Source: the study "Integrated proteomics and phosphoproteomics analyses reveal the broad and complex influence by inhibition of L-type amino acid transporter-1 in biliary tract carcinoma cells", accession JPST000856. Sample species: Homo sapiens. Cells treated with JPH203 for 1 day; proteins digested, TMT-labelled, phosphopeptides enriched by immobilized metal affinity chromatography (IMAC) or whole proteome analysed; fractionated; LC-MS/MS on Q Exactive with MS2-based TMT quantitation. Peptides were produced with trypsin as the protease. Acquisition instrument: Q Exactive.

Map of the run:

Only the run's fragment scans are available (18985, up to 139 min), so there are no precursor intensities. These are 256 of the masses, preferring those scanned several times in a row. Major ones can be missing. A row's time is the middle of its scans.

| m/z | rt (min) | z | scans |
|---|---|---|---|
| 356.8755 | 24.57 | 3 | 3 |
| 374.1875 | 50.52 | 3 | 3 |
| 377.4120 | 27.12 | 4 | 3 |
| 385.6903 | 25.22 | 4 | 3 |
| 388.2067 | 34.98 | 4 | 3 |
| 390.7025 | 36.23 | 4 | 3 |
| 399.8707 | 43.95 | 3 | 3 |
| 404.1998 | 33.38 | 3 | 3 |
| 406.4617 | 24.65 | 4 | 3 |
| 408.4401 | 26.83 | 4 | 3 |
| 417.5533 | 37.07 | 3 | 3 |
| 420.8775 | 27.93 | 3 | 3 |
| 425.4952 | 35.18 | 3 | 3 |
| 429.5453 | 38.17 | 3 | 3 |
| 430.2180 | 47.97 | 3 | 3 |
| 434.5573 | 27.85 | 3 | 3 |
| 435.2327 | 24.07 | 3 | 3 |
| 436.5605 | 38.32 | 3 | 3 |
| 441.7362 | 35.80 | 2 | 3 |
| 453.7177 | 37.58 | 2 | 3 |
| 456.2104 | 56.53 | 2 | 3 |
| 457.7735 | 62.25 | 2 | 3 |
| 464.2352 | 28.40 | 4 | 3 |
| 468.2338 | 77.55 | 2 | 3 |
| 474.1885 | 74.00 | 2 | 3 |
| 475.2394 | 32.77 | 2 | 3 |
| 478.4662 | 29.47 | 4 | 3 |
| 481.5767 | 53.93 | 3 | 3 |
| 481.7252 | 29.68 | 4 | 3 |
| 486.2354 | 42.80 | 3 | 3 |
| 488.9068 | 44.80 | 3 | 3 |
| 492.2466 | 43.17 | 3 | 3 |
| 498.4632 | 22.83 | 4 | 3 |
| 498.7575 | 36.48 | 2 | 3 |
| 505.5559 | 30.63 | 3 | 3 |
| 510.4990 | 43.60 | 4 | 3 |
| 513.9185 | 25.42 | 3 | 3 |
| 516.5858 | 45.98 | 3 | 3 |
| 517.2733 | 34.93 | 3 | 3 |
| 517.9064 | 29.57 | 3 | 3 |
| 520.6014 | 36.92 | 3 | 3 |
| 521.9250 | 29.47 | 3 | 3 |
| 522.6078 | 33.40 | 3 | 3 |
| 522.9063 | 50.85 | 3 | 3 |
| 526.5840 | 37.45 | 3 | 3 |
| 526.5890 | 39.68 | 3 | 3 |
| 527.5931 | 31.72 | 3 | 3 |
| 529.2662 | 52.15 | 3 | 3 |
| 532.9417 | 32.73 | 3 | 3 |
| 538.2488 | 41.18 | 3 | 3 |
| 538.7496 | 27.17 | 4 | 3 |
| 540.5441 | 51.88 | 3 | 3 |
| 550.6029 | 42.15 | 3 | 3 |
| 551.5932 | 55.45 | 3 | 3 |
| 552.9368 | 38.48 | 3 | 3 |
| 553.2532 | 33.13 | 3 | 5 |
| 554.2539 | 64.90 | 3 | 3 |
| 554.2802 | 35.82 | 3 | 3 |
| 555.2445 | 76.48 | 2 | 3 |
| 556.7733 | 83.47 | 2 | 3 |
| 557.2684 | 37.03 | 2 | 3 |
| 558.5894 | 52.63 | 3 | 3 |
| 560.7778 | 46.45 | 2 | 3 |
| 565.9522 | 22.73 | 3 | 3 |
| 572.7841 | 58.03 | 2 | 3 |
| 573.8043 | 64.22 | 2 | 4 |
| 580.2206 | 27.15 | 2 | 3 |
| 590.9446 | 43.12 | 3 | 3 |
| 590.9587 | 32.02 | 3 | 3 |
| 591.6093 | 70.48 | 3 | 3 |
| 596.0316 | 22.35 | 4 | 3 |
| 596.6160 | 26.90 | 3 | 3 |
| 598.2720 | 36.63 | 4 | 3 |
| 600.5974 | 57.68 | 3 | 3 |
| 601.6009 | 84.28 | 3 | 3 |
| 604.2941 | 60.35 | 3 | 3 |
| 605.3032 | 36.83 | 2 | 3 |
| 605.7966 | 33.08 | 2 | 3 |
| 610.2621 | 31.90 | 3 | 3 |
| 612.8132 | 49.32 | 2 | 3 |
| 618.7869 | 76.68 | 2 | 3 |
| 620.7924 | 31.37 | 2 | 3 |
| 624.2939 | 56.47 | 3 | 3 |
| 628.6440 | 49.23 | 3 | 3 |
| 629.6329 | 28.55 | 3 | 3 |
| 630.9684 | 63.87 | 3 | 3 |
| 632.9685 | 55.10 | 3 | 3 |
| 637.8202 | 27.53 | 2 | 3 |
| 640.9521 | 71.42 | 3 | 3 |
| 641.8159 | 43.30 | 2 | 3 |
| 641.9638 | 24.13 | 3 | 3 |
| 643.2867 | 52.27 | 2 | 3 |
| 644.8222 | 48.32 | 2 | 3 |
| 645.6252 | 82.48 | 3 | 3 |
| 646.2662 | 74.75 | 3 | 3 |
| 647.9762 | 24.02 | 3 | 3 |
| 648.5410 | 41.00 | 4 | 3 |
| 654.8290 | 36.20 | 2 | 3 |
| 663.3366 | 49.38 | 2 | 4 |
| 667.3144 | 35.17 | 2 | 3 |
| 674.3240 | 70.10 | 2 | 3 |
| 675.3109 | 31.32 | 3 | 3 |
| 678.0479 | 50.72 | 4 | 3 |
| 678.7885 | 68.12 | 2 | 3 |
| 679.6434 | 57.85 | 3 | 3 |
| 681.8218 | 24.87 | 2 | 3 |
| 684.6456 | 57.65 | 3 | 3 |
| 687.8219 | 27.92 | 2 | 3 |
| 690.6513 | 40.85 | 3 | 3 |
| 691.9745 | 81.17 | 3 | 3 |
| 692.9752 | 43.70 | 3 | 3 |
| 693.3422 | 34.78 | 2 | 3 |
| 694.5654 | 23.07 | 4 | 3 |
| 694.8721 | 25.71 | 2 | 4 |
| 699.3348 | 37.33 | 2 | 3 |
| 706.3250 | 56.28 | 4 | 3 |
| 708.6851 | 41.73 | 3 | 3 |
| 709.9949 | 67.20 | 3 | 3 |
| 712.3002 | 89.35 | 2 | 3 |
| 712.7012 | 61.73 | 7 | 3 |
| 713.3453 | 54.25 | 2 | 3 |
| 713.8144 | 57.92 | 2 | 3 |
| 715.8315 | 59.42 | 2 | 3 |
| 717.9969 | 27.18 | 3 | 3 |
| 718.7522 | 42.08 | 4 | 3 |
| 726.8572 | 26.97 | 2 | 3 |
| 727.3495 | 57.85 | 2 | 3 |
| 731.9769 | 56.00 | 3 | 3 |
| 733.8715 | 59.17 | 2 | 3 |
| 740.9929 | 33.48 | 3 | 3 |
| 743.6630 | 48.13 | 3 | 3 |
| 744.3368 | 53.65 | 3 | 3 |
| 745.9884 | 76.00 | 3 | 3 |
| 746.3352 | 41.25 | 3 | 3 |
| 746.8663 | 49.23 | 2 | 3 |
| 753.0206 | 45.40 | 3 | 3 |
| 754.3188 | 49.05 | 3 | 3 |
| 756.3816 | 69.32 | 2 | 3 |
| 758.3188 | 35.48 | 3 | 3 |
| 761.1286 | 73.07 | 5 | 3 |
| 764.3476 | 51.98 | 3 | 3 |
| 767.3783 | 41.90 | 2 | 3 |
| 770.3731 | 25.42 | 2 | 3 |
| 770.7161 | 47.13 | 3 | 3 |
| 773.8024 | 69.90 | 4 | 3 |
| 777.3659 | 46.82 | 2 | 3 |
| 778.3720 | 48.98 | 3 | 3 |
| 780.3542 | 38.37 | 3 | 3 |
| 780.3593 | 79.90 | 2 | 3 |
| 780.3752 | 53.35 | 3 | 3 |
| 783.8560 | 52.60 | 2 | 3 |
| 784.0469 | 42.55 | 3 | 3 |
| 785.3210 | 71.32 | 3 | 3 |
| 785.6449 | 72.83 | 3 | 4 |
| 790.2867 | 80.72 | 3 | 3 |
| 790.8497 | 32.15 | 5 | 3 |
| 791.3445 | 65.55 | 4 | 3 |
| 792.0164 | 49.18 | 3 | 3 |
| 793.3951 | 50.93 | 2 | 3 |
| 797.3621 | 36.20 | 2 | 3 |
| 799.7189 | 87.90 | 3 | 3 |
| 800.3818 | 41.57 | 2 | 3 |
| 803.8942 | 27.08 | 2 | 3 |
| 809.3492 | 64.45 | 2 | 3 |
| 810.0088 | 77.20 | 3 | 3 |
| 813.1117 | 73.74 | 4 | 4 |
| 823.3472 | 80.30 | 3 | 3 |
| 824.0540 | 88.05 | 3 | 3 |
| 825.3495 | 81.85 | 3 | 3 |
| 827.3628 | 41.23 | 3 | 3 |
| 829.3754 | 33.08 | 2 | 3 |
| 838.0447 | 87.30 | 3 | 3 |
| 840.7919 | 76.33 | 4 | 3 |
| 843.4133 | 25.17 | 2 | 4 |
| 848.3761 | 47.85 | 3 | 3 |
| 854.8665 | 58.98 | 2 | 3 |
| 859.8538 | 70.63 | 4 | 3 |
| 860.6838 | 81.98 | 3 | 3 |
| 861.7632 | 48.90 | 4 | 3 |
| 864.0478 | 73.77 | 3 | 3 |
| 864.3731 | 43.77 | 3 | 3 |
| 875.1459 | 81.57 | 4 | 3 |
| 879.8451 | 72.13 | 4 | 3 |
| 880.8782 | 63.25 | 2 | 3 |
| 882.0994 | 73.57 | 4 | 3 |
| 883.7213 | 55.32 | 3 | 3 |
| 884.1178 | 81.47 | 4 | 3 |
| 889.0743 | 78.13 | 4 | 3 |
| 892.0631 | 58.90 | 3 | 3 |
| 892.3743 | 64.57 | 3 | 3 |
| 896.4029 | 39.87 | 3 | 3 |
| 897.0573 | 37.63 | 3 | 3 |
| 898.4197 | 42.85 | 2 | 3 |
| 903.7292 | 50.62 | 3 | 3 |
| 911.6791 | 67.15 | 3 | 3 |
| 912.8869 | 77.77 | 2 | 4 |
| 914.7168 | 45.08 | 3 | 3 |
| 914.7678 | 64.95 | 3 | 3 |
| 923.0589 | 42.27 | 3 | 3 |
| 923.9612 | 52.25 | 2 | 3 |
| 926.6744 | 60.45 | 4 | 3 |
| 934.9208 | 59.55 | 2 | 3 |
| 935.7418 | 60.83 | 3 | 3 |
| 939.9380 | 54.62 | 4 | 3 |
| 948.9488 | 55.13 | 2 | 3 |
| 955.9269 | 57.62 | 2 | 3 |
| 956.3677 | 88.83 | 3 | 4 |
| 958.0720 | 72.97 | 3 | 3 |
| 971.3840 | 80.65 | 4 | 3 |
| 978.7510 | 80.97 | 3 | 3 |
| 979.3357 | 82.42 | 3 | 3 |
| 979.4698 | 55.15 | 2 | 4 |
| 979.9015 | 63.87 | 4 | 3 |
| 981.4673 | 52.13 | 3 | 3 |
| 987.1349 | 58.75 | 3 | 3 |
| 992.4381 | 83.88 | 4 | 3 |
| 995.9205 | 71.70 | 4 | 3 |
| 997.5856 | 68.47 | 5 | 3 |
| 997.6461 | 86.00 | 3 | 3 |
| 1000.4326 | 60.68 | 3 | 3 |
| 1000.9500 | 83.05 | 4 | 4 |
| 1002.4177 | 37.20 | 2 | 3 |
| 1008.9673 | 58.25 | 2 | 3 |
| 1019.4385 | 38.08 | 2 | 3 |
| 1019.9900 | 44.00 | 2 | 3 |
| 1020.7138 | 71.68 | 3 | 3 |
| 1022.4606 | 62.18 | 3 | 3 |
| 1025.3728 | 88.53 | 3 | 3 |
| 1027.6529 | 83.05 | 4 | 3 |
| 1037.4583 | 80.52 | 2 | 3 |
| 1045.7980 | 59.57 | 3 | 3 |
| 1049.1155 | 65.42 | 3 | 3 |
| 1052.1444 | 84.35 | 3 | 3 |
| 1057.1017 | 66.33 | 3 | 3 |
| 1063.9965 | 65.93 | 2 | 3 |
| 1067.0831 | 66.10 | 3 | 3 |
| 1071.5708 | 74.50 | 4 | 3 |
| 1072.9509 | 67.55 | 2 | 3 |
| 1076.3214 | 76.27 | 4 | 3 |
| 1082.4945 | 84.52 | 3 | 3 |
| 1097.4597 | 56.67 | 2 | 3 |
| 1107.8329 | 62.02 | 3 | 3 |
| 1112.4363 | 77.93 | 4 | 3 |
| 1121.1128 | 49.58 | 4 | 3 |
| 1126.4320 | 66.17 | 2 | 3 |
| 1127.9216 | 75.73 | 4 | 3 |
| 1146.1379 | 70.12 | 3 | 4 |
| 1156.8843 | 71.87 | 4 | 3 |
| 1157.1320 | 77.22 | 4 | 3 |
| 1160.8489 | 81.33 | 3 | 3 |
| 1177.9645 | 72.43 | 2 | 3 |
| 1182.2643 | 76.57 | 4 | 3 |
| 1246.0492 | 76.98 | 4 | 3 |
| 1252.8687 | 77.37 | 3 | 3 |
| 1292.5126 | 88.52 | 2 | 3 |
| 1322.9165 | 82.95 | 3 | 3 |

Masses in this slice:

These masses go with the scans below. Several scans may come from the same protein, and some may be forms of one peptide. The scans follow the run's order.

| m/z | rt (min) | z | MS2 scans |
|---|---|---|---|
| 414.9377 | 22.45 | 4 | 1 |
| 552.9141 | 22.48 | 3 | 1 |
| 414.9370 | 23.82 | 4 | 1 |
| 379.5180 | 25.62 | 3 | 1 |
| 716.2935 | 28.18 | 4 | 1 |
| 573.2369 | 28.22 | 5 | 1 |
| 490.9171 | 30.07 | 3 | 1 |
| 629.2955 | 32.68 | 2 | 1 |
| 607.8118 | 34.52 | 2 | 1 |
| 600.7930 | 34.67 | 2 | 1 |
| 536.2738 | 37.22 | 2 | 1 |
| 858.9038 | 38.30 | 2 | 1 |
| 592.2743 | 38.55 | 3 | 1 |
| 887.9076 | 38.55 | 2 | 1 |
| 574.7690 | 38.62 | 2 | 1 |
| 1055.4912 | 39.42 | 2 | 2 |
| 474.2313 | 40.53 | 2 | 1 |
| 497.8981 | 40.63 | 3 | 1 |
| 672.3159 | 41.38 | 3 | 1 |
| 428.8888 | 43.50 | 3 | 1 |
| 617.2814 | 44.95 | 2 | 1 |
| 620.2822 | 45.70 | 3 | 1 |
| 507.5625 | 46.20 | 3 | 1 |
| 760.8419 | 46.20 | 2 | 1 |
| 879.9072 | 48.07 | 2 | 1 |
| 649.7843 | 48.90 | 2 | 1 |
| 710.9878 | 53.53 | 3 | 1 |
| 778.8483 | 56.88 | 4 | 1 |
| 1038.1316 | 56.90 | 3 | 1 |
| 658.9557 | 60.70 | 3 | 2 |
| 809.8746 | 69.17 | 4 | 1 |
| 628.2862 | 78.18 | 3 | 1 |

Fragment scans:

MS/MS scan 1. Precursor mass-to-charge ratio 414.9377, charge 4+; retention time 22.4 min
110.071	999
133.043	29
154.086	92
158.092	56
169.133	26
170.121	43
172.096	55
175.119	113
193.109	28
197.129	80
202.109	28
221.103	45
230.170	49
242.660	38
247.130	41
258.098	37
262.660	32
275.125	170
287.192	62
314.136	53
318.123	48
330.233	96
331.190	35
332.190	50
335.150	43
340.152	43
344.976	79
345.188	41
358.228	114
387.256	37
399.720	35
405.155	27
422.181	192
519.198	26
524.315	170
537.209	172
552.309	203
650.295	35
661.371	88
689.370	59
Best match: [TMT6plex]-GAGHHHT[Phospho]LDSC[Carbamidomethyl]R
Confidence in the match: 99%
Ion assignments:
  110.071 H immonium
  133.043 C(cam) immonium
  158.092 y1-NH3+
  175.119 y1+
  230.170 intact tag
  247.130 int HH-CO
  275.125 int HH
  287.192 b1+
  318.123 y2-NH3+
  330.233 a2+
  335.150 y2+
  345.188 b5++
  358.228 b2+
  387.256 a3+
  405.155 y3-NH3+
  422.181 y3+
  519.198 y4-H2O+
  524.315 a4+
  537.209 y4+
  552.309 b4+
  650.295 y5+
  661.371 a5+
  689.370 b5+

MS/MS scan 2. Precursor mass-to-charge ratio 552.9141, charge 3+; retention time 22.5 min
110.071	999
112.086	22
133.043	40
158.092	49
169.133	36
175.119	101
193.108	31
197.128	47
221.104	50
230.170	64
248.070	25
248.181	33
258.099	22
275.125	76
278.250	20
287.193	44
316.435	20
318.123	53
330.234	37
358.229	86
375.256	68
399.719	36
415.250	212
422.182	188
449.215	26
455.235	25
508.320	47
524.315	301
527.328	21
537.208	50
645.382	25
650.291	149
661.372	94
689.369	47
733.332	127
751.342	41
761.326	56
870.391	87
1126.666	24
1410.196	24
The same neutral mass as scan 1, in a different charge state and at about the same time. Recurring here: that scan's b1+, b2+, b5+, y1+, y3+, y4+ and y5+.
Best match: [TMT6plex]-GAGHHHT[Phospho]LDSC[Carbamidomethyl]R
Confidence in the match: 99%
Ion assignments:
  110.071 H immonium
  112.086 R-NH3 immonium
  133.043 C(cam) immonium
  158.092 y1-NH3+
  175.119 y1+
  230.170 intact tag
  248.070 int SC[Carbamidomethyl]
  275.125 int HH
  287.193 b1+
  318.123 y2-NH3+
  330.234 a2+
  358.229 b2+
  415.250 b3+
  422.182 y3+
  455.235 b7-H3PO4++
  537.208 y4+
  650.291 y5+
  661.372 a5+
  689.369 b5+
  733.332 y6-H3PO4+
  870.391 y7-H3PO4+

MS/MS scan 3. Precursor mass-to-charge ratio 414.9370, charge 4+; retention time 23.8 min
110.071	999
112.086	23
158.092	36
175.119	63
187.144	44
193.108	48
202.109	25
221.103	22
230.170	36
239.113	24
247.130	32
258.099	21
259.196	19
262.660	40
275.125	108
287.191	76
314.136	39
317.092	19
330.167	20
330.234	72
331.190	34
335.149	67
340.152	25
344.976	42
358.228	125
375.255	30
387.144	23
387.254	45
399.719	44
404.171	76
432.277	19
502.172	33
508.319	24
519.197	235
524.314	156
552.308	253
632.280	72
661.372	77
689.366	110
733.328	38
Same neutral mass as scan 2, in a different charge state. A modification may sit on another residue here, which would move the fragments between the two sites. The peaks in common include that scan's b1+, b2+, b5+ and y1+.
Best match: [TMT6plex]-GAGHHHTLDS[Phospho]C[Carbamidomethyl]R
Confidence in the match: 99%
Ion assignments:
  110.071 H immonium
  112.086 R-NH3 immonium
  158.092 y1-NH3+
  175.119 y1+
  221.103 int HT-H2O
  230.170 intact tag
  239.113 int HT
  247.130 int HH-CO
  259.196 a1+
  275.125 int HH
  287.191 b1+
  330.167 int TLD
  330.234 a2+
  335.149 y2+
  358.228 b2+
  387.254 a3+
  404.171 y3-H3PO4+
  519.197 y4-H3PO4+
  524.314 a4+
  552.308 b4+
  632.280 y5-H3PO4+
  661.372 a5+
  689.366 b5+
  733.328 y6-H3PO4+

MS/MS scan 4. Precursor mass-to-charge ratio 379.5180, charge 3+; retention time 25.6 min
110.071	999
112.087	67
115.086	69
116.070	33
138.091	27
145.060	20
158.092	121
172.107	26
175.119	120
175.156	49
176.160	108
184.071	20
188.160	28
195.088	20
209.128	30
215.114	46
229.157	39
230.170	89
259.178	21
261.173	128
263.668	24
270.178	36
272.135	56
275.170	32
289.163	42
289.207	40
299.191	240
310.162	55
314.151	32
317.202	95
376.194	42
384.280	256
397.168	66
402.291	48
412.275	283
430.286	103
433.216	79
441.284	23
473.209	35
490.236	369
Best match: [TMT6plex]-S[Phospho]IHGGSGGR
Confidence in the match: 99%
Ion assignments:
  110.071 H immonium
  112.087 R-NH3 immonium
  145.060 int GS
  158.092 y1-NH3+
  175.119 y1+
  195.088 int HG
  215.114 y2-NH3+
  230.170 intact tag
  272.135 y3-NH3+
  275.170 b3-H3PO4++
  289.163 y3+
  314.151 y7++
  376.194 y4+
  397.168 b1+
  412.275 b2-H3PO4+
  433.216 y5+
  473.209 y6-NH3+
  490.236 y6+

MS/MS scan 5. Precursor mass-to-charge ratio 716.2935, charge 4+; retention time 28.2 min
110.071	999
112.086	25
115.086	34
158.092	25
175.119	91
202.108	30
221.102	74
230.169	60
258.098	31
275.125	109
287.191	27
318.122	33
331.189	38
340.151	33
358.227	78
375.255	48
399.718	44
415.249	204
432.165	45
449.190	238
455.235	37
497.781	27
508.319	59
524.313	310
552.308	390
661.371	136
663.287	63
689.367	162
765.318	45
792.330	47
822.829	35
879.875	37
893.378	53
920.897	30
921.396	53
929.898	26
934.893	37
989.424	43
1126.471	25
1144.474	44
Compared with scan 1, the neutral mass is about 1205.42 Da heavier. Recurring here: that scan's b1+, b2+, b4+, b5+ and y1+.
Best match: [TMT6plex]-GAGHHHT[Phospho]LDS[Phospho]C[Carbamidomethyl]RGGHTEVDNC[Carbamidomethyl]R
Confidence in the match: 98%
Ion assignments:
  110.071 H immonium
  112.086 R-NH3 immonium
  158.092 y1-NH3+
  175.119 y1+
  230.169 intact tag
  275.125 int HH
  287.191 b1+
  318.122 y2-NH3+
  358.227 b2+
  415.249 b3+
  432.165 y3-NH3+
  449.190 y3+
  455.235 b7-H3PO4++
  524.313 a4+
  552.308 b4+
  661.371 a5+
  663.287 y5+
  689.367 b5+
  765.318 y13-H3PO4++
  792.330 y6+
  822.829 y14-H3PO4++
  893.378 y7+
  989.424 b7-H2O+
  1126.471 y10-H2O+
  1144.474 y10+

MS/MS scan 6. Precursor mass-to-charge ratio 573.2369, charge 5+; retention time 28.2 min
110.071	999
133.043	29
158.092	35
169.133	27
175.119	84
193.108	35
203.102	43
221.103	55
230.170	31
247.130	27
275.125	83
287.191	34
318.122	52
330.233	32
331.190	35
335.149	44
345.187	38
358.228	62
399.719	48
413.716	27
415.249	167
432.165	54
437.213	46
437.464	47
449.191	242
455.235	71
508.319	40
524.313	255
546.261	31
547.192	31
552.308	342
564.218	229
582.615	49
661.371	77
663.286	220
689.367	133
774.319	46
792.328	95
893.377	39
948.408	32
The same neutral mass as scan 5, at another charge and at about the same time. Recurring here: scan 5's b3+, b4+, b5+, y1+, y3+, y5+, y6+ and y7+.
Best match: [TMT6plex]-GAGHHHT[Phospho]LDS[Phospho]C[Carbamidomethyl]RGGHTEVDNC[Carbamidomethyl]R
Confidence in the match: 95%
Ion assignments:
  110.071 H immonium
  133.043 C(cam) immonium
  158.092 y1-NH3+
  175.119 y1+
  230.170 intact tag
  247.130 int HH-CO
  275.125 int HH
  287.191 b1+
  318.122 y2-NH3+
  330.233 a2+
  335.149 y2+
  345.187 b5++
  358.228 b2+
  413.716 b6++
  415.249 b3+
  432.165 y3-NH3+
  449.191 y3+
  455.235 b7-H3PO4++
  524.313 a4+
  547.192 y4-NH3+
  552.308 b4+
  564.218 y4+
  661.371 a5+
  663.286 y5+
  689.367 b5+
  774.319 y6-H2O+
  792.328 y6+
  893.377 y7+

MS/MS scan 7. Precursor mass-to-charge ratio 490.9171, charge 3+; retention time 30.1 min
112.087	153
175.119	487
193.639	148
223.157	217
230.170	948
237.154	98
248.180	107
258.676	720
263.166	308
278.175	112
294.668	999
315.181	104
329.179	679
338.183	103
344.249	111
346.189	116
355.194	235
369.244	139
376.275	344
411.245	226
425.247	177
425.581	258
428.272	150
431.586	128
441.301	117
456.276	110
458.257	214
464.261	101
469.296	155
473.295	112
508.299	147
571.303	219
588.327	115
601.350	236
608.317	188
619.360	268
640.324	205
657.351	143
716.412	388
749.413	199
Best match: [TMT6plex]-RSDS[Phospho]PENK[TMT6plex]
Confidence in the match: 99%
Ion assignments:
  112.087 R-NH3 immonium
  193.639 b1++
  230.170 intact tag
  237.154 b2++
  294.668 b3++
  329.179 b4-H3PO4++
  376.275 y1+
  456.276 b2-NH3+
  458.257 parent-H3PO4+++
  571.303 b3-NH3+
  588.327 b3+
  601.350 y3-H2O+
  619.360 y3+
  657.351 b4-H3PO4+
  716.412 y4+

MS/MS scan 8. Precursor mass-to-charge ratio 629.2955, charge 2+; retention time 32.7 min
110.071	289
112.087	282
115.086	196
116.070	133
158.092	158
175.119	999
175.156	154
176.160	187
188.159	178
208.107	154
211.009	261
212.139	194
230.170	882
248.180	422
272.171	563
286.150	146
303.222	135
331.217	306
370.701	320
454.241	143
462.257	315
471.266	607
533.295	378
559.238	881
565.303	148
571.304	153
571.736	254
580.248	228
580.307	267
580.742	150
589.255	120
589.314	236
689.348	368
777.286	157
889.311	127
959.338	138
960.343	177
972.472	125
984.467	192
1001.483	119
Best match: not identified

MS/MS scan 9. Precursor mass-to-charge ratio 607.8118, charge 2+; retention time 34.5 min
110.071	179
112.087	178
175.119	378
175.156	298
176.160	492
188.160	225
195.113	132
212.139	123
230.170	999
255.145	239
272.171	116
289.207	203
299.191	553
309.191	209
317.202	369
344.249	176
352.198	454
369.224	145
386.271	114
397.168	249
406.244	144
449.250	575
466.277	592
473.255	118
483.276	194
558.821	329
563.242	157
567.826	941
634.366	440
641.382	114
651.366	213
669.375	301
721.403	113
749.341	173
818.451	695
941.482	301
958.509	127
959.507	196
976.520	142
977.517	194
Best match: [TMT6plex]-S[Phospho]PSPAPPPR
Confidence in the match: 99%
Ion assignments:
  112.087 R-NH3 immonium
  175.119 y1+
  195.113 int PP
  230.170 intact tag
  255.145 y2-NH3+
  272.171 y2+
  352.198 y3-NH3+
  369.224 y3+
  397.168 b1+
  449.250 y4-NH3+
  466.277 y4+
  483.276 b3-H3PO4+
  558.821 parent-H3PO4++
  563.242 b3-H2O+
  634.366 y6+
  651.366 b5-H3PO4+
  721.403 y7+
  749.341 b5+
  818.451 y8+

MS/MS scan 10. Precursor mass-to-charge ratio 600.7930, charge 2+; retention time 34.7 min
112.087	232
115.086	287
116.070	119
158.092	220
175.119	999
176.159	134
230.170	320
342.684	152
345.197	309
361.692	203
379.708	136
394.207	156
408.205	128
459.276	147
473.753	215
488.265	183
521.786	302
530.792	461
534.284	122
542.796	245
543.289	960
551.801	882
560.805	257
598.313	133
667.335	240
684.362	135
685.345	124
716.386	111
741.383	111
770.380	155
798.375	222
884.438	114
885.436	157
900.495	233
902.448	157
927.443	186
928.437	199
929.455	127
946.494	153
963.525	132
Best match: [TMT6plex]-DRNS[Phospho]MLR
Confidence in the match: 99%
Ion assignments:
  112.087 R-NH3 immonium
  158.092 y1-NH3+
  175.119 y1+
  230.170 intact tag
  342.684 b4-H3PO4++
  345.197 b1+
  379.708 y6-H3PO4++
  408.205 b5-H3PO4++
  488.265 y4-H3PO4+
  551.801 parent-H3PO4++
  598.313 b3-NH3+
  684.362 b4-H3PO4+

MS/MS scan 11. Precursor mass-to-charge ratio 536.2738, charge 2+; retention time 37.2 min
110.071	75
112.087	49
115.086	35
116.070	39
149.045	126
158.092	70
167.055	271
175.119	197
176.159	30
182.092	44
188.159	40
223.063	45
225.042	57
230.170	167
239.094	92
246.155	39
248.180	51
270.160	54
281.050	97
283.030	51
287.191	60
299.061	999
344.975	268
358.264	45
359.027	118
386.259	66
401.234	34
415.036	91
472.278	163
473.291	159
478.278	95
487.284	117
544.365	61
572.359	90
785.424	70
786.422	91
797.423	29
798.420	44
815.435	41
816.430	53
Best match: [TMT6plex]-GVSVS[Phospho]SAR
Confidence in the match: 85%
Alternative assignments: [TMT6plex]-GVSVSS[Phospho]AR (10%)
Ion assignments, assuming the first:
  112.087 R-NH3 immonium
  158.092 y1-NH3+
  175.119 y1+
  230.170 intact tag
  246.155 y2+
  287.191 b1+
  358.264 a2+
  386.259 b2+
  473.291 b3+
  487.284 parent-H3PO4++
  544.365 a4+
  572.359 b4+

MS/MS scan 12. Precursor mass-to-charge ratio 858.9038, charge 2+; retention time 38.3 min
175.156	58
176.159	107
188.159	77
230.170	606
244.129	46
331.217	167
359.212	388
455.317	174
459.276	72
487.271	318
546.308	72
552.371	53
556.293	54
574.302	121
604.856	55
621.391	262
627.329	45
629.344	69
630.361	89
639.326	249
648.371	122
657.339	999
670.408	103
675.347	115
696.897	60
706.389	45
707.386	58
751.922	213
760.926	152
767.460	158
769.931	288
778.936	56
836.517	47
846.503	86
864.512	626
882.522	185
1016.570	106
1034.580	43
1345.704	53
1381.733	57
Best match: [TMT6plex]-EQST[Phospho]PPK[TMT6plex]S[Phospho]PQ
Confidence in the match: 98%
Ion assignments:
  230.170 intact tag
  244.129 y2+
  331.217 a1+
  359.212 b1+
  455.317 int PK[TMT6plex]
  459.276 a2+
  487.271 b2+
  546.308 a3+
  552.371 int PPK[TMT6plex]
  556.293 b3-H2O+
  574.302 b3+
  604.856 b7-H3PO4++
  657.339 b4-H3PO4+
  670.408 y4-H3PO4+
  767.460 y5-H3PO4+
  864.512 y6-H3PO4+

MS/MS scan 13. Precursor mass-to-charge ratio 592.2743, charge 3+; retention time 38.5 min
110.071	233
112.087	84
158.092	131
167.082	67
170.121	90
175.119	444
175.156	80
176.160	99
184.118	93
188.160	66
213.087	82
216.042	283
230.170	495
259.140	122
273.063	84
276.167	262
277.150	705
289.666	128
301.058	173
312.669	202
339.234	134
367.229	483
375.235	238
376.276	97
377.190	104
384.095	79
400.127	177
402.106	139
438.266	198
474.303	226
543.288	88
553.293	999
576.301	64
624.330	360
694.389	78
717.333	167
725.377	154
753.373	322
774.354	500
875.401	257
Best match: [TMT6plex]-HADAEM[Oxidation]TGY[Phospho]VVTR
Confidence in the match: 90%
Alternative assignments: [TMT6plex]-HADAEM[Oxidation]T[Phospho]GYVVTR (5%)
Ion assignments, assuming the first:
  110.071 H immonium
  112.087 R-NH3 immonium
  158.092 y1-NH3+
  175.119 y1+
  184.118 b1++
  216.042 Y(ph) immonium
  230.170 intact tag
  259.140 y2-NH3+
  273.063 int GY[Phospho]-CO
  276.167 y2+
  277.150 b3++
  301.058 int GY[Phospho]
  312.669 b4++
  339.234 a1+
  367.229 b1+
  375.235 y3+
  377.190 b5++
  384.095 int TGY[Phospho]-H2O
  400.127 int GY[Phospho]V
  402.106 int TGY[Phospho]
  438.266 b2+
  474.303 y4+
  553.293 b3+
  624.330 b4+
  717.333 y5+
  725.377 a5+
  753.373 b5+
  774.354 y6+
  875.401 y7+

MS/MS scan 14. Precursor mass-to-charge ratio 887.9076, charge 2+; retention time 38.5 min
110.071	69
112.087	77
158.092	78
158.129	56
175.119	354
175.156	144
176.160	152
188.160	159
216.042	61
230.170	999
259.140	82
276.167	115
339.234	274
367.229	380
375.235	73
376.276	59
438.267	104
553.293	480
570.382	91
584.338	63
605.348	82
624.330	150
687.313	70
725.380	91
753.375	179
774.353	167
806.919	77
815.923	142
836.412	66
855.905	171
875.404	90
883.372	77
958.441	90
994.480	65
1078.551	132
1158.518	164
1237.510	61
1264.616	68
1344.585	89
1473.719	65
Same neutral mass as scan 13, at another charge and at about the same time. Shared peaks include scan 13's b3+, b4+, b5+, y1+, y2+, y3+, y6+ and y7+.
Best match: [TMT6plex]-HADAEM[Oxidation]TGY[Phospho]VVTR
Confidence in the match: 95%
Alternative assignments: [TMT6plex]-HADAEM[Oxidation]T[Phospho]GYVVTR (5%)
Ion assignments, assuming the first:
  110.071 H immonium
  112.087 R-NH3 immonium
  158.092 y1-NH3+
  175.119 y1+
  216.042 Y(ph) immonium
  230.170 intact tag
  259.140 y2-NH3+
  276.167 y2+
  339.234 a1+
  367.229 b1+
  375.235 y3+
  438.267 b2+
  553.293 b3+
  624.330 b4+
  725.380 a5+
  753.375 b5+
  774.353 y6+
  836.412 b6-CH4SO+
  855.905 parent-CH4SO++
  875.404 y7+
  958.441 y8-CH4SO+
  994.480 b8-CH4SO+
  1158.518 y10-CH4SO+
  1237.510 b9-CH4SO+
  1344.585 y12-CH4SO+

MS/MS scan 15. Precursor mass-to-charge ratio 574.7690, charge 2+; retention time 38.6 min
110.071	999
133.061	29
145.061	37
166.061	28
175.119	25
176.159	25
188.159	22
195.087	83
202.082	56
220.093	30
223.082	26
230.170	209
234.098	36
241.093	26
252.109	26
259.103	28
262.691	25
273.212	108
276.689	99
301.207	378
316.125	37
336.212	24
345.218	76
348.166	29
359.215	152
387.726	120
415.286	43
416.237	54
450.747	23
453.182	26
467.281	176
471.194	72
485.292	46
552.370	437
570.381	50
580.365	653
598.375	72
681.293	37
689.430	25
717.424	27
Best match: [TMT6plex]-APS[Phospho]IHGGSGG
Confidence in the match: 99%
Ion assignments:
  110.071 H immonium
  133.061 y2+
  145.061 int GS
  195.087 int HG
  202.082 y3-H2O+
  220.093 y3+
  230.170 intact tag
  252.109 int HGG
  259.103 y4-H2O+
  273.212 a1+
  301.207 b1+
  316.125 y5-H2O+
  359.215 b5-H3PO4++
  387.726 b6-H3PO4++
  416.237 b7-H3PO4++
  453.182 y6-H2O+
  467.281 b3-H3PO4+
  471.194 y6+
  580.365 b4-H3PO4+
  717.424 b5-H3PO4+

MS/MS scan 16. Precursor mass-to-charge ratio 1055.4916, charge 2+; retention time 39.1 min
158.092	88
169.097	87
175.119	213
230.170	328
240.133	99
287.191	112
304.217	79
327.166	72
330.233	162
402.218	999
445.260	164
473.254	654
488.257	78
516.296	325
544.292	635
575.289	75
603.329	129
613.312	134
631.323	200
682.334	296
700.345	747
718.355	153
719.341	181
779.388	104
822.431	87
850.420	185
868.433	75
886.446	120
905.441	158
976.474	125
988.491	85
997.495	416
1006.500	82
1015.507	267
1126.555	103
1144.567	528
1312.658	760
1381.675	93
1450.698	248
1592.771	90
Best match: [TMT6plex]-GDAASS[Phospho]PAPAASVGSSQGGAR
Confidence in the match: 99%
Ion assignments:
  158.092 y1-NH3+
  169.097 int PA
  175.119 y1+
  230.170 intact tag
  240.133 int APA
  287.191 b1+
  327.166 int PAAS
  402.218 b2+
  445.260 a3+
  473.254 b3+
  488.257 y5+
  516.296 a4+
  544.292 b4+
  575.289 y6+
  603.329 a5+
  613.312 b5-H2O+
  631.323 b5+
  700.345 b6-H3PO4+
  719.341 y8+
  868.433 b8-H3PO4+
  905.441 y10+
  976.474 y11+
  1006.500 parent-H3PO4++
  1126.555 y13-H2O+
  1144.567 y13+
  1312.658 y15+
  1381.675 y16-H3PO4+

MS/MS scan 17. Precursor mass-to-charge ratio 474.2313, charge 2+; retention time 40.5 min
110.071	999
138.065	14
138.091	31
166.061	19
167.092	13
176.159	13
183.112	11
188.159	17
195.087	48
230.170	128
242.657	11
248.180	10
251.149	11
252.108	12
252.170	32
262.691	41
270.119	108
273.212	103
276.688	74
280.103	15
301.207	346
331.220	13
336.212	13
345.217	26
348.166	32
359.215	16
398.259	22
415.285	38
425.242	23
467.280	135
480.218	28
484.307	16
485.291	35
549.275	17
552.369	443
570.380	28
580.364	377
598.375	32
Best match: [TMT6plex]-APS[Phospho]IHGG
Confidence in the match: 99%
Ion assignments:
  110.071 H immonium
  167.092 int HG-CO
  195.087 int HG
  230.170 intact tag
  251.149 int IH
  252.108 y3-H2O+
  270.119 y3+
  273.212 a1+
  301.207 b1+
  359.215 b5-H3PO4++
  398.259 b2+
  425.242 parent-H3PO4++
  467.280 b3-H3PO4+
  549.275 y6-H3PO4+
  580.364 b4-H3PO4+

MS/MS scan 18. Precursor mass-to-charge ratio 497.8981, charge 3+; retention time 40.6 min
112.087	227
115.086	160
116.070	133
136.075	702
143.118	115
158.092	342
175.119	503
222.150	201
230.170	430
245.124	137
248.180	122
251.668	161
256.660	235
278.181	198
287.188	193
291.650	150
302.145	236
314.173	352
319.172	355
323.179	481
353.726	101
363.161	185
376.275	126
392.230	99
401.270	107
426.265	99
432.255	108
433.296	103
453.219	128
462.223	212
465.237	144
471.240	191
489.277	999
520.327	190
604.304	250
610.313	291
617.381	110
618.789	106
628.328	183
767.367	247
Best match: [TMT6plex]-GRS[Phospho]DYDGIGSR
Confidence in the match: 99%
Ion assignments:
  112.087 R-NH3 immonium
  136.075 Y immonium
  158.092 y1-NH3+
  175.119 y1+
  222.150 b2++
  230.170 intact tag
  245.124 y2-NH3+
  256.660 b3-H3PO4++
  287.188 b1+
  302.145 y3-NH3+
  314.173 b4-H3PO4++
  319.172 y3+
  363.161 b4++
  426.265 b2-NH3+
  432.255 y4+
  453.219 b6-H3PO4++
  465.237 parent-H3PO4+++
  489.277 y5+
  604.304 y6+
  767.367 y7+

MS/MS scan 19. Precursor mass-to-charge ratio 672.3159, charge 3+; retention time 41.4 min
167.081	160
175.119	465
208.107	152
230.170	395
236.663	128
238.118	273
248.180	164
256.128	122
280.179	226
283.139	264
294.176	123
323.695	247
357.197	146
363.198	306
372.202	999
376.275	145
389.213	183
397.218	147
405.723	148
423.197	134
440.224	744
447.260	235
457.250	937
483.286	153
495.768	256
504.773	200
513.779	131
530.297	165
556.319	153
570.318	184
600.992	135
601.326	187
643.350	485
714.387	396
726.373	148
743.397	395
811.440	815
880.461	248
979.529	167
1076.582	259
Best match: [TMT6plex]-RNSSS[Phospho]PVS[Phospho]PASVPGQR
Confidence in the match: 90%
Alternative assignments: [TMT6plex]-RNSS[Phospho]SPVS[Phospho]PASVPGQR (10%)
Ion assignments, assuming the first:
  175.119 y1+
  230.170 intact tag
  238.118 int PAS-H2O
  256.128 int PAS
  283.139 int PGQ
  294.176 b3++
  372.202 b5-H3PO4++
  397.218 y8-H2O++
  440.224 y4-NH3+
  457.250 y4+
  483.286 b2-NH3+
  556.319 y5+
  570.318 b3-NH3+
  643.350 y6+
  714.387 y7+
  743.397 b5-H3PO4+
  811.440 y8+
  880.461 y9-H3PO4+
  979.529 y10-H3PO4+
  1076.582 y11-H3PO4+

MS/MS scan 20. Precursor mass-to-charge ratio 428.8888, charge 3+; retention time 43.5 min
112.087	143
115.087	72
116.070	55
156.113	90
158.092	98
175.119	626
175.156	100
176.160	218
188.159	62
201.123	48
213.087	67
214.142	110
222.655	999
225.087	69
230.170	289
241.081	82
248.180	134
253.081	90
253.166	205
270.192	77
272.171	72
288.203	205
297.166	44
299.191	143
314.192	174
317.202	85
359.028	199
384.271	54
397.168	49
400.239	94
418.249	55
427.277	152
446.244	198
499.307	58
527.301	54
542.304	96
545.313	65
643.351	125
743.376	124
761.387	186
Best match: [TMT6plex]-SEVT[Phospho]DLRR
Confidence in the match: 75%
Alternative assignments: [TMT6plex]-S[Phospho]EVTDLRR (20%)
Ion assignments, assuming the first:
  112.087 R-NH3 immonium
  158.092 y1-NH3+
  175.119 y1+
  214.142 y3-NH3++
  222.655 y3++
  230.170 intact tag
  270.192 int LR
  314.192 y2-NH3+
  317.202 b1+
  418.249 a2+
  427.277 y3-NH3+
  446.244 b2+
  527.301 b3-H2O+
  542.304 y4-NH3+
  545.313 b3+
  743.376 b5-H3PO4+

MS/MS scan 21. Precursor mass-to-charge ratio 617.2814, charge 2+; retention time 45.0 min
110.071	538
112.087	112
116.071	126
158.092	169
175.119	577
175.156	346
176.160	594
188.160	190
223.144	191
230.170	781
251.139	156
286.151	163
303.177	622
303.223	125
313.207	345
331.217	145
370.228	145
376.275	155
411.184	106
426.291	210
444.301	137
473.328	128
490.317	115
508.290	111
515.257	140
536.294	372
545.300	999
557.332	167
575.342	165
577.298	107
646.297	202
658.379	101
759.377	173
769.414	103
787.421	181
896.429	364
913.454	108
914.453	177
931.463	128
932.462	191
Best match: [TMT6plex]-T[Phospho]LMM[Oxidation]EQR
Confidence in the match: 95%
Ion assignments:
  112.087 R-NH3 immonium
  158.092 y1-NH3+
  175.119 y1+
  230.170 intact tag
  286.151 y2-NH3+
  303.177 y2+
  411.184 b1+
  426.291 b2-H3PO4+
  515.257 y4-CH4SO+
  557.332 b3-H3PO4+
  646.297 y5-CH4SO+
  759.377 y6-CH4SO+

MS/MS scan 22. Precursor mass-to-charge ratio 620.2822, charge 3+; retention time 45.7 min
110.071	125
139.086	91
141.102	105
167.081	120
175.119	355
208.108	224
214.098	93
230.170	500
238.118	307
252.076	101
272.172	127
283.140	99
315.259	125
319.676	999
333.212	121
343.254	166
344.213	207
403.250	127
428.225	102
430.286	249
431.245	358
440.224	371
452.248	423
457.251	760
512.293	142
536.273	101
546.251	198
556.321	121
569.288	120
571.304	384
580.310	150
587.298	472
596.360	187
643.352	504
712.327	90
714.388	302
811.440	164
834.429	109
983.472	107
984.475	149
Compared with scan 19, the neutral mass is about 156.10 Da lighter. The peaks in common include scan 19's y1+, y4+, y5+, y6+, y7+ and y8+.
Best match: [TMT6plex]-NSSS[Phospho]PVS[Phospho]PASVPGQR
Confidence in the match: 80%
Alternative assignments: [TMT6plex]-NSS[Phospho]SPVS[Phospho]PASVPGQR (20%)
Ion assignments, assuming the first:
  175.119 y1+
  230.170 intact tag
  283.140 int PGQ
  344.213 b1+
  403.250 a2+
  431.245 b2+
  440.224 y4-NH3+
  452.248 int PASVP
  457.251 y4+
  556.321 y5+
  587.298 b4-H3PO4+
  643.352 y6+
  714.388 y7+
  811.440 y8+

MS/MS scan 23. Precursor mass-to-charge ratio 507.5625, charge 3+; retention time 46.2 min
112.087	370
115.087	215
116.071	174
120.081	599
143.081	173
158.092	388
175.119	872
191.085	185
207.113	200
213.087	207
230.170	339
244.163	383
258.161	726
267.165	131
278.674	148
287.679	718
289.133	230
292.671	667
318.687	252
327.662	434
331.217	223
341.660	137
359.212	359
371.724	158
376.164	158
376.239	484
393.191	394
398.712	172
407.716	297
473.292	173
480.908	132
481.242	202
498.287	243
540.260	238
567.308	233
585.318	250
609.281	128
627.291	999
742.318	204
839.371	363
Best match: [TMT6plex]-ERS[Phospho]PDSFSMR
Confidence in the match: 99%
Ion assignments:
  112.087 R-NH3 immonium
  120.081 F immonium
  158.092 y1-NH3+
  175.119 y1+
  213.087 int PD
  230.170 intact tag
  258.161 b2++
  289.133 y2-NH3+
  292.671 b3-H3PO4++
  331.217 a1+
  341.660 b3++
  359.212 b1+
  376.164 y3-NH3+
  393.191 y3+
  398.712 b5-H3PO4++
  498.287 b2-NH3+
  540.260 y4+
  609.281 y5-H2O+
  627.291 y5+
  742.318 y6+
  839.371 y7+

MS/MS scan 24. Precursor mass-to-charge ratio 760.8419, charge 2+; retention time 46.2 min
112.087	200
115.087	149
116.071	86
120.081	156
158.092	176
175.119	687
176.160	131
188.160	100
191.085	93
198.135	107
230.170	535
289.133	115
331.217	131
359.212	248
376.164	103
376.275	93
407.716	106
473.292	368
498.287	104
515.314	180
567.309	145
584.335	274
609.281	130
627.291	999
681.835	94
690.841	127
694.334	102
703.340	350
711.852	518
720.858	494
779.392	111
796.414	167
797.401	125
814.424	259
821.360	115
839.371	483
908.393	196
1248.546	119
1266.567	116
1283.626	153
Same neutral mass as scan 23, in a different charge state and at about the same time. The peaks in common include that scan's b1+, y1+, y5+ and y7+.
Best match: [TMT6plex]-ERS[Phospho]PDSFSMR
Confidence in the match: 80%
Alternative assignments: [TMT6plex]-ERSPDS[Phospho]FSMR (20%)
Ion assignments, assuming the first:
  112.087 R-NH3 immonium
  120.081 F immonium
  158.092 y1-NH3+
  175.119 y1+
  230.170 intact tag
  289.133 y2-NH3+
  331.217 a1+
  359.212 b1+
  376.164 y3-NH3+
  498.287 b2-NH3+
  515.314 b2+
  584.335 b3-H3PO4+
  609.281 y5-H2O+
  627.291 y5+
  711.852 parent-H3PO4++
  796.414 b5-H3PO4+
  821.360 y7-H2O+
  839.371 y7+
  908.393 y8-H3PO4+

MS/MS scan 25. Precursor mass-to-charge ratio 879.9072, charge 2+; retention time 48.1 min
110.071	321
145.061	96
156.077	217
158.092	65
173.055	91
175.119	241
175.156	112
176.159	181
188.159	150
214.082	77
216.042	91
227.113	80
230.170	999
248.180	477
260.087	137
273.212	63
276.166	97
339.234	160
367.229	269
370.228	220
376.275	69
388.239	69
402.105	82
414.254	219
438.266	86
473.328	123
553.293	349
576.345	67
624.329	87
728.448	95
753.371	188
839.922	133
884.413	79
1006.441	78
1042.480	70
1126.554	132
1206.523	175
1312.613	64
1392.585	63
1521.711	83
Against scan 14, the neutral mass is about 16.00 Da lighter. The peaks in common include scan 14's b1+, b2+, b3+, b4+, b5+, y1+ and y2+.
Best match: [TMT6plex]-HADAEMTGY[Phospho]VVTR
Confidence in the match: 99%
Ion assignments:
  110.071 H immonium
  158.092 y1-NH3+
  175.119 y1+
  216.042 Y(ph) immonium
  230.170 intact tag
  276.166 y2+
  339.234 a1+
  367.229 b1+
  402.105 int TGY[Phospho]
  438.266 b2+
  553.293 b3+
  624.329 b4+
  753.371 b5+
  884.413 b6+
  1006.441 y8+
  1042.480 b8+
  1206.523 y10+
  1392.585 y12+

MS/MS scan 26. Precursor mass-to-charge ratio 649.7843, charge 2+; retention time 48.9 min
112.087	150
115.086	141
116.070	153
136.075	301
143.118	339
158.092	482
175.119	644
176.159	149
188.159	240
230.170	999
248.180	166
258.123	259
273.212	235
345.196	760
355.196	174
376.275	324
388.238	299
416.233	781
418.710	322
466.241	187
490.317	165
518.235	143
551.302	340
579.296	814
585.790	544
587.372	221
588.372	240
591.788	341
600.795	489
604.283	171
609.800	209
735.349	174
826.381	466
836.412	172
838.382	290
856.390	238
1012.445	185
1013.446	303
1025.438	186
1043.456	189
Best match: [TMT6plex]-DAYSS[Phospho]FGSR
Confidence in the match: 85%
Alternative assignments: [TMT6plex]-DAYS[Phospho]SFGSR (10%)
Ion assignments, assuming the first:
  112.087 R-NH3 immonium
  136.075 Y immonium
  158.092 y1-NH3+
  175.119 y1+
  230.170 intact tag
  345.196 b1+
  388.238 a2+
  416.233 b2+
  466.241 y4+
  551.302 a3+
  579.296 b3+
  600.795 parent-H3PO4++
  735.349 b5-H3PO4+
  856.390 y8-H3PO4+

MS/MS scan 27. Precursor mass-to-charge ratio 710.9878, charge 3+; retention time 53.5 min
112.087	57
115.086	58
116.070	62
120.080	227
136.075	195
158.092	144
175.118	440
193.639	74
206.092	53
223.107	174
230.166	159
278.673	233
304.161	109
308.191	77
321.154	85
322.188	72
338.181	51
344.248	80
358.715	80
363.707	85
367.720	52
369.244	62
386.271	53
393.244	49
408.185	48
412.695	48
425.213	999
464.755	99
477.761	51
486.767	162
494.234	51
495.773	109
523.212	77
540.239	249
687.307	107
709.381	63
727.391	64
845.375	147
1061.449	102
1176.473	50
Best match: [TMT6plex]-RTSSTLDS[Phospho]EGTFN[Deamidated]SYR
Confidence in the match: 50%
Ion assignments:
  112.087 R-NH3 immonium
  120.080 F immonium
  136.075 Y immonium
  158.092 y1-NH3+
  175.118 y1+
  193.639 b1++
  278.673 b3-H2O++
  321.154 y2-NH3+
  322.188 b4-H2O++
  338.181 y2+
  386.271 b1+
  408.185 y3-NH3+
  425.213 y3+
  486.767 b7-H2O++
  495.773 b7++
  523.212 y4-NH3+
  540.239 y4+
  687.307 y5+
  845.375 y7+

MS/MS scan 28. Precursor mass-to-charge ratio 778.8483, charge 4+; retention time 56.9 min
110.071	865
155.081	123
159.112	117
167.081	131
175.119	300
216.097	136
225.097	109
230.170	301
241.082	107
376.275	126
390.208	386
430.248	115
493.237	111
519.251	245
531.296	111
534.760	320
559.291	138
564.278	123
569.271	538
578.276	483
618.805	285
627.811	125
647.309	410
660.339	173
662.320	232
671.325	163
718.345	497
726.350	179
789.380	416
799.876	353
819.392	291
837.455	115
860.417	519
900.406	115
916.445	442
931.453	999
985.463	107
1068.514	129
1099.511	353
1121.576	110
Best match: [TMT6plex]-AETEEAAHSVSQEMSVNS[Phospho]PTAQESQR
Confidence in the match: 99%
Ion assignments:
  110.071 H immonium
  175.119 y1+
  216.097 int SQ
  225.097 int HS
  230.170 intact tag
  390.208 y3+
  430.248 b2+
  493.237 y9-H3PO4++
  519.251 y4+
  531.296 b3+
  534.760 b8++
  569.271 b9-H2O++
  578.276 b9++
  618.805 b10-H2O++
  627.811 b10++
  647.309 y5+
  660.339 b4+
  662.320 b11-H2O++
  671.325 b11++
  718.345 y6+
  726.350 b12-H2O++
  789.380 b5+
  799.876 b13++
  819.392 y7+
  860.417 b6+
  900.406 b15-NH3++
  916.445 y8+
  931.453 b7+
  985.463 y9-H3PO4+
  1068.514 b8+
  1099.511 y10-H3PO4+

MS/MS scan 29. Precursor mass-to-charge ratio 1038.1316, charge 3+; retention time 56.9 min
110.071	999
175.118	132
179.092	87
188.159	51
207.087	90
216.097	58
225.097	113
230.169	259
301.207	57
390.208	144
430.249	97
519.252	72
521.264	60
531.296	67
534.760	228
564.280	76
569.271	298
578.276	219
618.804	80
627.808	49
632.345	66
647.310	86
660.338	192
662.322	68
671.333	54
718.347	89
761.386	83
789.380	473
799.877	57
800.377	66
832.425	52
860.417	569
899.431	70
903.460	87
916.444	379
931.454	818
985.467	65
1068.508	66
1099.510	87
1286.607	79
The same neutral mass as scan 28, at another charge and at about the same time. The peaks in common include scan 28's b10++, b13++, y1+, y3+, y4+, y5+, y6+ and y8+.
Best match: [TMT6plex]-AETEEAAHSVSQEMSVNS[Phospho]PTAQESQR
Confidence in the match: 98%
Ion assignments:
  110.071 H immonium
  175.118 y1+
  207.087 int HS-H2O
  216.097 int SQ
  225.097 int HS
  230.169 intact tag
  301.207 b1+
  390.208 y3+
  430.249 b2+
  519.252 y4+
  531.296 b3+
  534.760 b8++
  569.271 b9-H2O++
  578.276 b9++
  618.804 b10-H2O++
  627.808 b10++
  632.345 a4+
  647.310 y5+
  660.338 b4+
  662.322 b11-H2O++
  718.347 y6+
  761.386 a5+
  789.380 b5+
  799.877 b13++
  800.377 b13++ 13C
  832.425 a6+
  860.417 b6+
  903.460 a7+
  916.444 y8+
  931.454 b7+
  985.467 y9-H3PO4+
  1068.508 b8+
  1099.510 y10-H3PO4+

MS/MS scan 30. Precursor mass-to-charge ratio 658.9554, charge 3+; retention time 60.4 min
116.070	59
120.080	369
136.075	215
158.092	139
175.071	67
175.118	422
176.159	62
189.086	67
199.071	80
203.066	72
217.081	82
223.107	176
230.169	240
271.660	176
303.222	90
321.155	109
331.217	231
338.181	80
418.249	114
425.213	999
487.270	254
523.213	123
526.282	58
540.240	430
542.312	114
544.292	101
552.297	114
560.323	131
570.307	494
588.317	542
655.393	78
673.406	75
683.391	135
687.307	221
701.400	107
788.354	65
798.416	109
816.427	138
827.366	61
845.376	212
Best match: [TMT6plex]-TSSTLDS[Phospho]EGTFN[Deamidated]SYR
Confidence in the match: 75%
Ion assignments:
  120.080 F immonium
  136.075 Y immonium
  158.092 y1-NH3+
  175.071 int SS
  175.118 y1+
  189.086 int ST
  203.066 int N[Deamidated]S
  230.169 intact tag
  303.222 a1+
  321.155 y2-NH3+
  331.217 b1+
  338.181 y2+
  418.249 b2+
  425.213 y3+
  487.270 b3-H2O+
  523.213 y4-NH3+
  540.240 y4+
  588.317 b4-H2O+
  687.307 y5+
  701.400 b5-H2O+
  788.354 y6+
  816.427 b6-H2O+
  827.366 y7-H2O+
  845.376 y7+

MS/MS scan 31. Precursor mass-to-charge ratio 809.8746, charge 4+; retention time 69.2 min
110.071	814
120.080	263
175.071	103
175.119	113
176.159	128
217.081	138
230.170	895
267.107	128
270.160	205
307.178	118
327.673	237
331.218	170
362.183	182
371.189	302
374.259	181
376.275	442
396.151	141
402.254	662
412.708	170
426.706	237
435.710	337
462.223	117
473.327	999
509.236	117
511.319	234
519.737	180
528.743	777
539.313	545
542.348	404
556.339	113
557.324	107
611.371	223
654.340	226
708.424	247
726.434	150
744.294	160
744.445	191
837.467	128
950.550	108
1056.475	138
Best match: [TMT6plex]-TAHN[Deamidated]S[Phospho]EADLEESFNEHELEPSSPK[TMT6plex]
Confidence in the match: 90%
Ion assignments:
  110.071 H immonium
  120.080 F immonium
  175.071 int SS
  217.081 int ES
  230.170 intact tag
  267.107 int EH
  270.160 b3++
  327.673 b4++
  331.218 b1+
  362.183 b5-H3PO4++
  374.259 a2+
  376.275 y1+
  396.151 int EHE
  402.254 b2+
  426.706 b6-H3PO4++
  462.223 b7-H3PO4++
  473.327 y2+
  509.236 int EHEL
  511.319 a3+
  519.737 b8-H3PO4++
  539.313 b3+
  542.348 y3-H2O+
  654.340 b4+
  726.434 y5-H2O+
  744.445 y5+

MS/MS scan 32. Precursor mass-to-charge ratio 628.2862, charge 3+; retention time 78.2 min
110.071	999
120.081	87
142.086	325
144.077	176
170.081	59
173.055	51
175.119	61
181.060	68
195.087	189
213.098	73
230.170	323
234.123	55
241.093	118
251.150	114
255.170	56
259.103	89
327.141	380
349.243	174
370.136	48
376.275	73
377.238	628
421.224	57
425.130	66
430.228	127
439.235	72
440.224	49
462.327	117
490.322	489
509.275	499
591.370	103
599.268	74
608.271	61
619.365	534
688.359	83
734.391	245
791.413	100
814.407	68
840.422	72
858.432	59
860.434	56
Best match: unassigned

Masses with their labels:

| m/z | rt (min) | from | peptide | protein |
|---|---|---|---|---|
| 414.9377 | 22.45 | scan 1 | [TMT6plex]-GAGHHHT[Phospho]LDSC[Carbamidomethyl]R | DSC2 (or a close relative) |
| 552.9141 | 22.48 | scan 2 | [TMT6plex]-GAGHHHT[Phospho]LDSC[Carbamidomethyl]R | DSC2 (or a close relative) |
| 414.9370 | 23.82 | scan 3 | [TMT6plex]-GAGHHHTLDS[Phospho]C[Carbamidomethyl]R | DSC2 (or a close relative) |
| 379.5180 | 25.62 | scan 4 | [TMT6plex]-S[Phospho]IHGGSGGR | KRT19 (or a close relative) |
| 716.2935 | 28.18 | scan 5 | [TMT6plex]-GAGHHHT[Phospho]LDS[Phospho]C[Carbamidomethyl]RGGHTEVDNC[Carbamidomethyl]R | DSC2 (or a close relative) |
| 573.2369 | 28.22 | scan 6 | [TMT6plex]-GAGHHHT[Phospho]LDS[Phospho]C[Carbamidomethyl]RGGHTEVDNC[Carbamidomethyl]R | DSC2 (or a close relative) |
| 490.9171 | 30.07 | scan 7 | [TMT6plex]-RSDS[Phospho]PENK[TMT6plex] | WAC |
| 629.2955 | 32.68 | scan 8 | no label | - |
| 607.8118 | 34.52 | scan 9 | [TMT6plex]-S[Phospho]PSPAPPPR | SRRM1 |
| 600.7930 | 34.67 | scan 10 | [TMT6plex]-DRNS[Phospho]MLR | SLC12A6 |
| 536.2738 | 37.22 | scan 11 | [TMT6plex]-GVSVS[Phospho]SAR (site uncertain) | KRT19 (or a close relative) |
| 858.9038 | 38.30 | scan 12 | [TMT6plex]-EQST[Phospho]PPK[TMT6plex]S[Phospho]PQ | LARP4B |
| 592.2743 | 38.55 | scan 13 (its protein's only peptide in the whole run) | [TMT6plex]-HADAEM[Oxidation]TGY[Phospho]VVTR (site uncertain) | MAPK13 (rests on one peptide) |
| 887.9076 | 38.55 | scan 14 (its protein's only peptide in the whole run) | [TMT6plex]-HADAEM[Oxidation]TGY[Phospho]VVTR (site uncertain) | MAPK13 (rests on one peptide) |
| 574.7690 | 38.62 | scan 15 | [TMT6plex]-APS[Phospho]IHGGSGG | KRT19 (or a close relative) |
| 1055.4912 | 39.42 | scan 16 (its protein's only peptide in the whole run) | [TMT6plex]-GDAASS[Phospho]PAPAASVGSSQGGAR | CHTF18 (rests on one peptide) |
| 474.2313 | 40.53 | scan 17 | [TMT6plex]-APS[Phospho]IHGG | KRT19 (or a close relative) |
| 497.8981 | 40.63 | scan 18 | [TMT6plex]-GRS[Phospho]DYDGIGSR | DDX3X |
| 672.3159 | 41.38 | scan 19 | [TMT6plex]-RNSSS[Phospho]PVS[Phospho]PASVPGQR (site uncertain) | IRF2BPL |
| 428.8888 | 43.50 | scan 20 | [TMT6plex]-SEVT[Phospho]DLRR (site uncertain) | KRT19 (or a close relative) |
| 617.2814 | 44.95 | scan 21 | [TMT6plex]-T[Phospho]LMM[Oxidation]EQR | SLC12A6 (or a close relative) |
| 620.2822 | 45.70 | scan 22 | [TMT6plex]-NSSS[Phospho]PVS[Phospho]PASVPGQR (site uncertain) | IRF2BPL |
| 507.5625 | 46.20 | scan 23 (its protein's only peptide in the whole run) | [TMT6plex]-ERS[Phospho]PDSFSMR | RPGR (rests on one peptide) |
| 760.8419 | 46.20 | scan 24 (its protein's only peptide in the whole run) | [TMT6plex]-ERS[Phospho]PDSFSMR (site uncertain) | RPGR (rests on one peptide) |
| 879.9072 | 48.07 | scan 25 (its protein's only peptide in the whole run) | [TMT6plex]-HADAEMTGY[Phospho]VVTR | MAPK13 (rests on one peptide) |
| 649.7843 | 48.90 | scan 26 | [TMT6plex]-DAYSS[Phospho]FGSR (site uncertain) | DDX3X (or a close relative) |
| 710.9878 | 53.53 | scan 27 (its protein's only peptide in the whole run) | [TMT6plex]-RTSSTLDS[Phospho]EGTFN[Deamidated]SYR (only a guess) | TBC1D5, if the peptide is right (rests on one peptide) |
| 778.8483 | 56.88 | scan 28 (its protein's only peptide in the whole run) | [TMT6plex]-AETEEAAHSVSQEMSVNS[Phospho]PTAQESQR | ZBTB40 (rests on one peptide) |
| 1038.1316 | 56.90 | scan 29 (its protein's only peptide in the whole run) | [TMT6plex]-AETEEAAHSVSQEMSVNS[Phospho]PTAQESQR | ZBTB40 (rests on one peptide) |
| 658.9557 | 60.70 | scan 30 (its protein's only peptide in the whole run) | [TMT6plex]-TSSTLDS[Phospho]EGTFN[Deamidated]SYR (uncertain) | TBC1D5, if the peptide is right (rests on one peptide) |
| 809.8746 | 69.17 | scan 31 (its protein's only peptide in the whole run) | [TMT6plex]-TAHN[Deamidated]S[Phospho]EADLEESFNEHELEPSSPK[TMT6plex] | PHF6 (rests on one peptide) |
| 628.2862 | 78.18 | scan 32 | no label | - |

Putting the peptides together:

- Scans 1, 2, 3, 5 and 6: 2 peptides of Desmocollin-2 (DSC2, Q02487). These scans cover residues 799-820 of its 901 residues. Each could also come from a close relative.
- Scans 4, 11, 15, 17 and 20: 5 peptides of Keratin, type I cytoskeletal 19 (KRT19, P08727). These scans cover residues 33-51 and 294-301 of its 400 residues. 1 of the peptides could also come from a close relative.
- Scans 10 and 21: 2 peptides of Solute carrier family 12 member 6 (SLC12A6, Q9UHW9). These scans cover residues 991-997 and 1020-1026 of its 1150 residues. 1 of the peptides could also come from a close relative.
- Scans 18 and 26: 2 peptides of ATP-dependent RNA helicase DDX3X (DDX3X, O00571). These scans cover residues 67-75 and 100-110 of its 662 residues. 1 of the peptides could also come from a close relative.
- Scans 19 and 22: 2 peptides of Probable E3 ubiquitin-protein ligase IRF2BPL (IRF2BPL, Q9H1B7). These scans cover residues 655-670 of its 796 residues.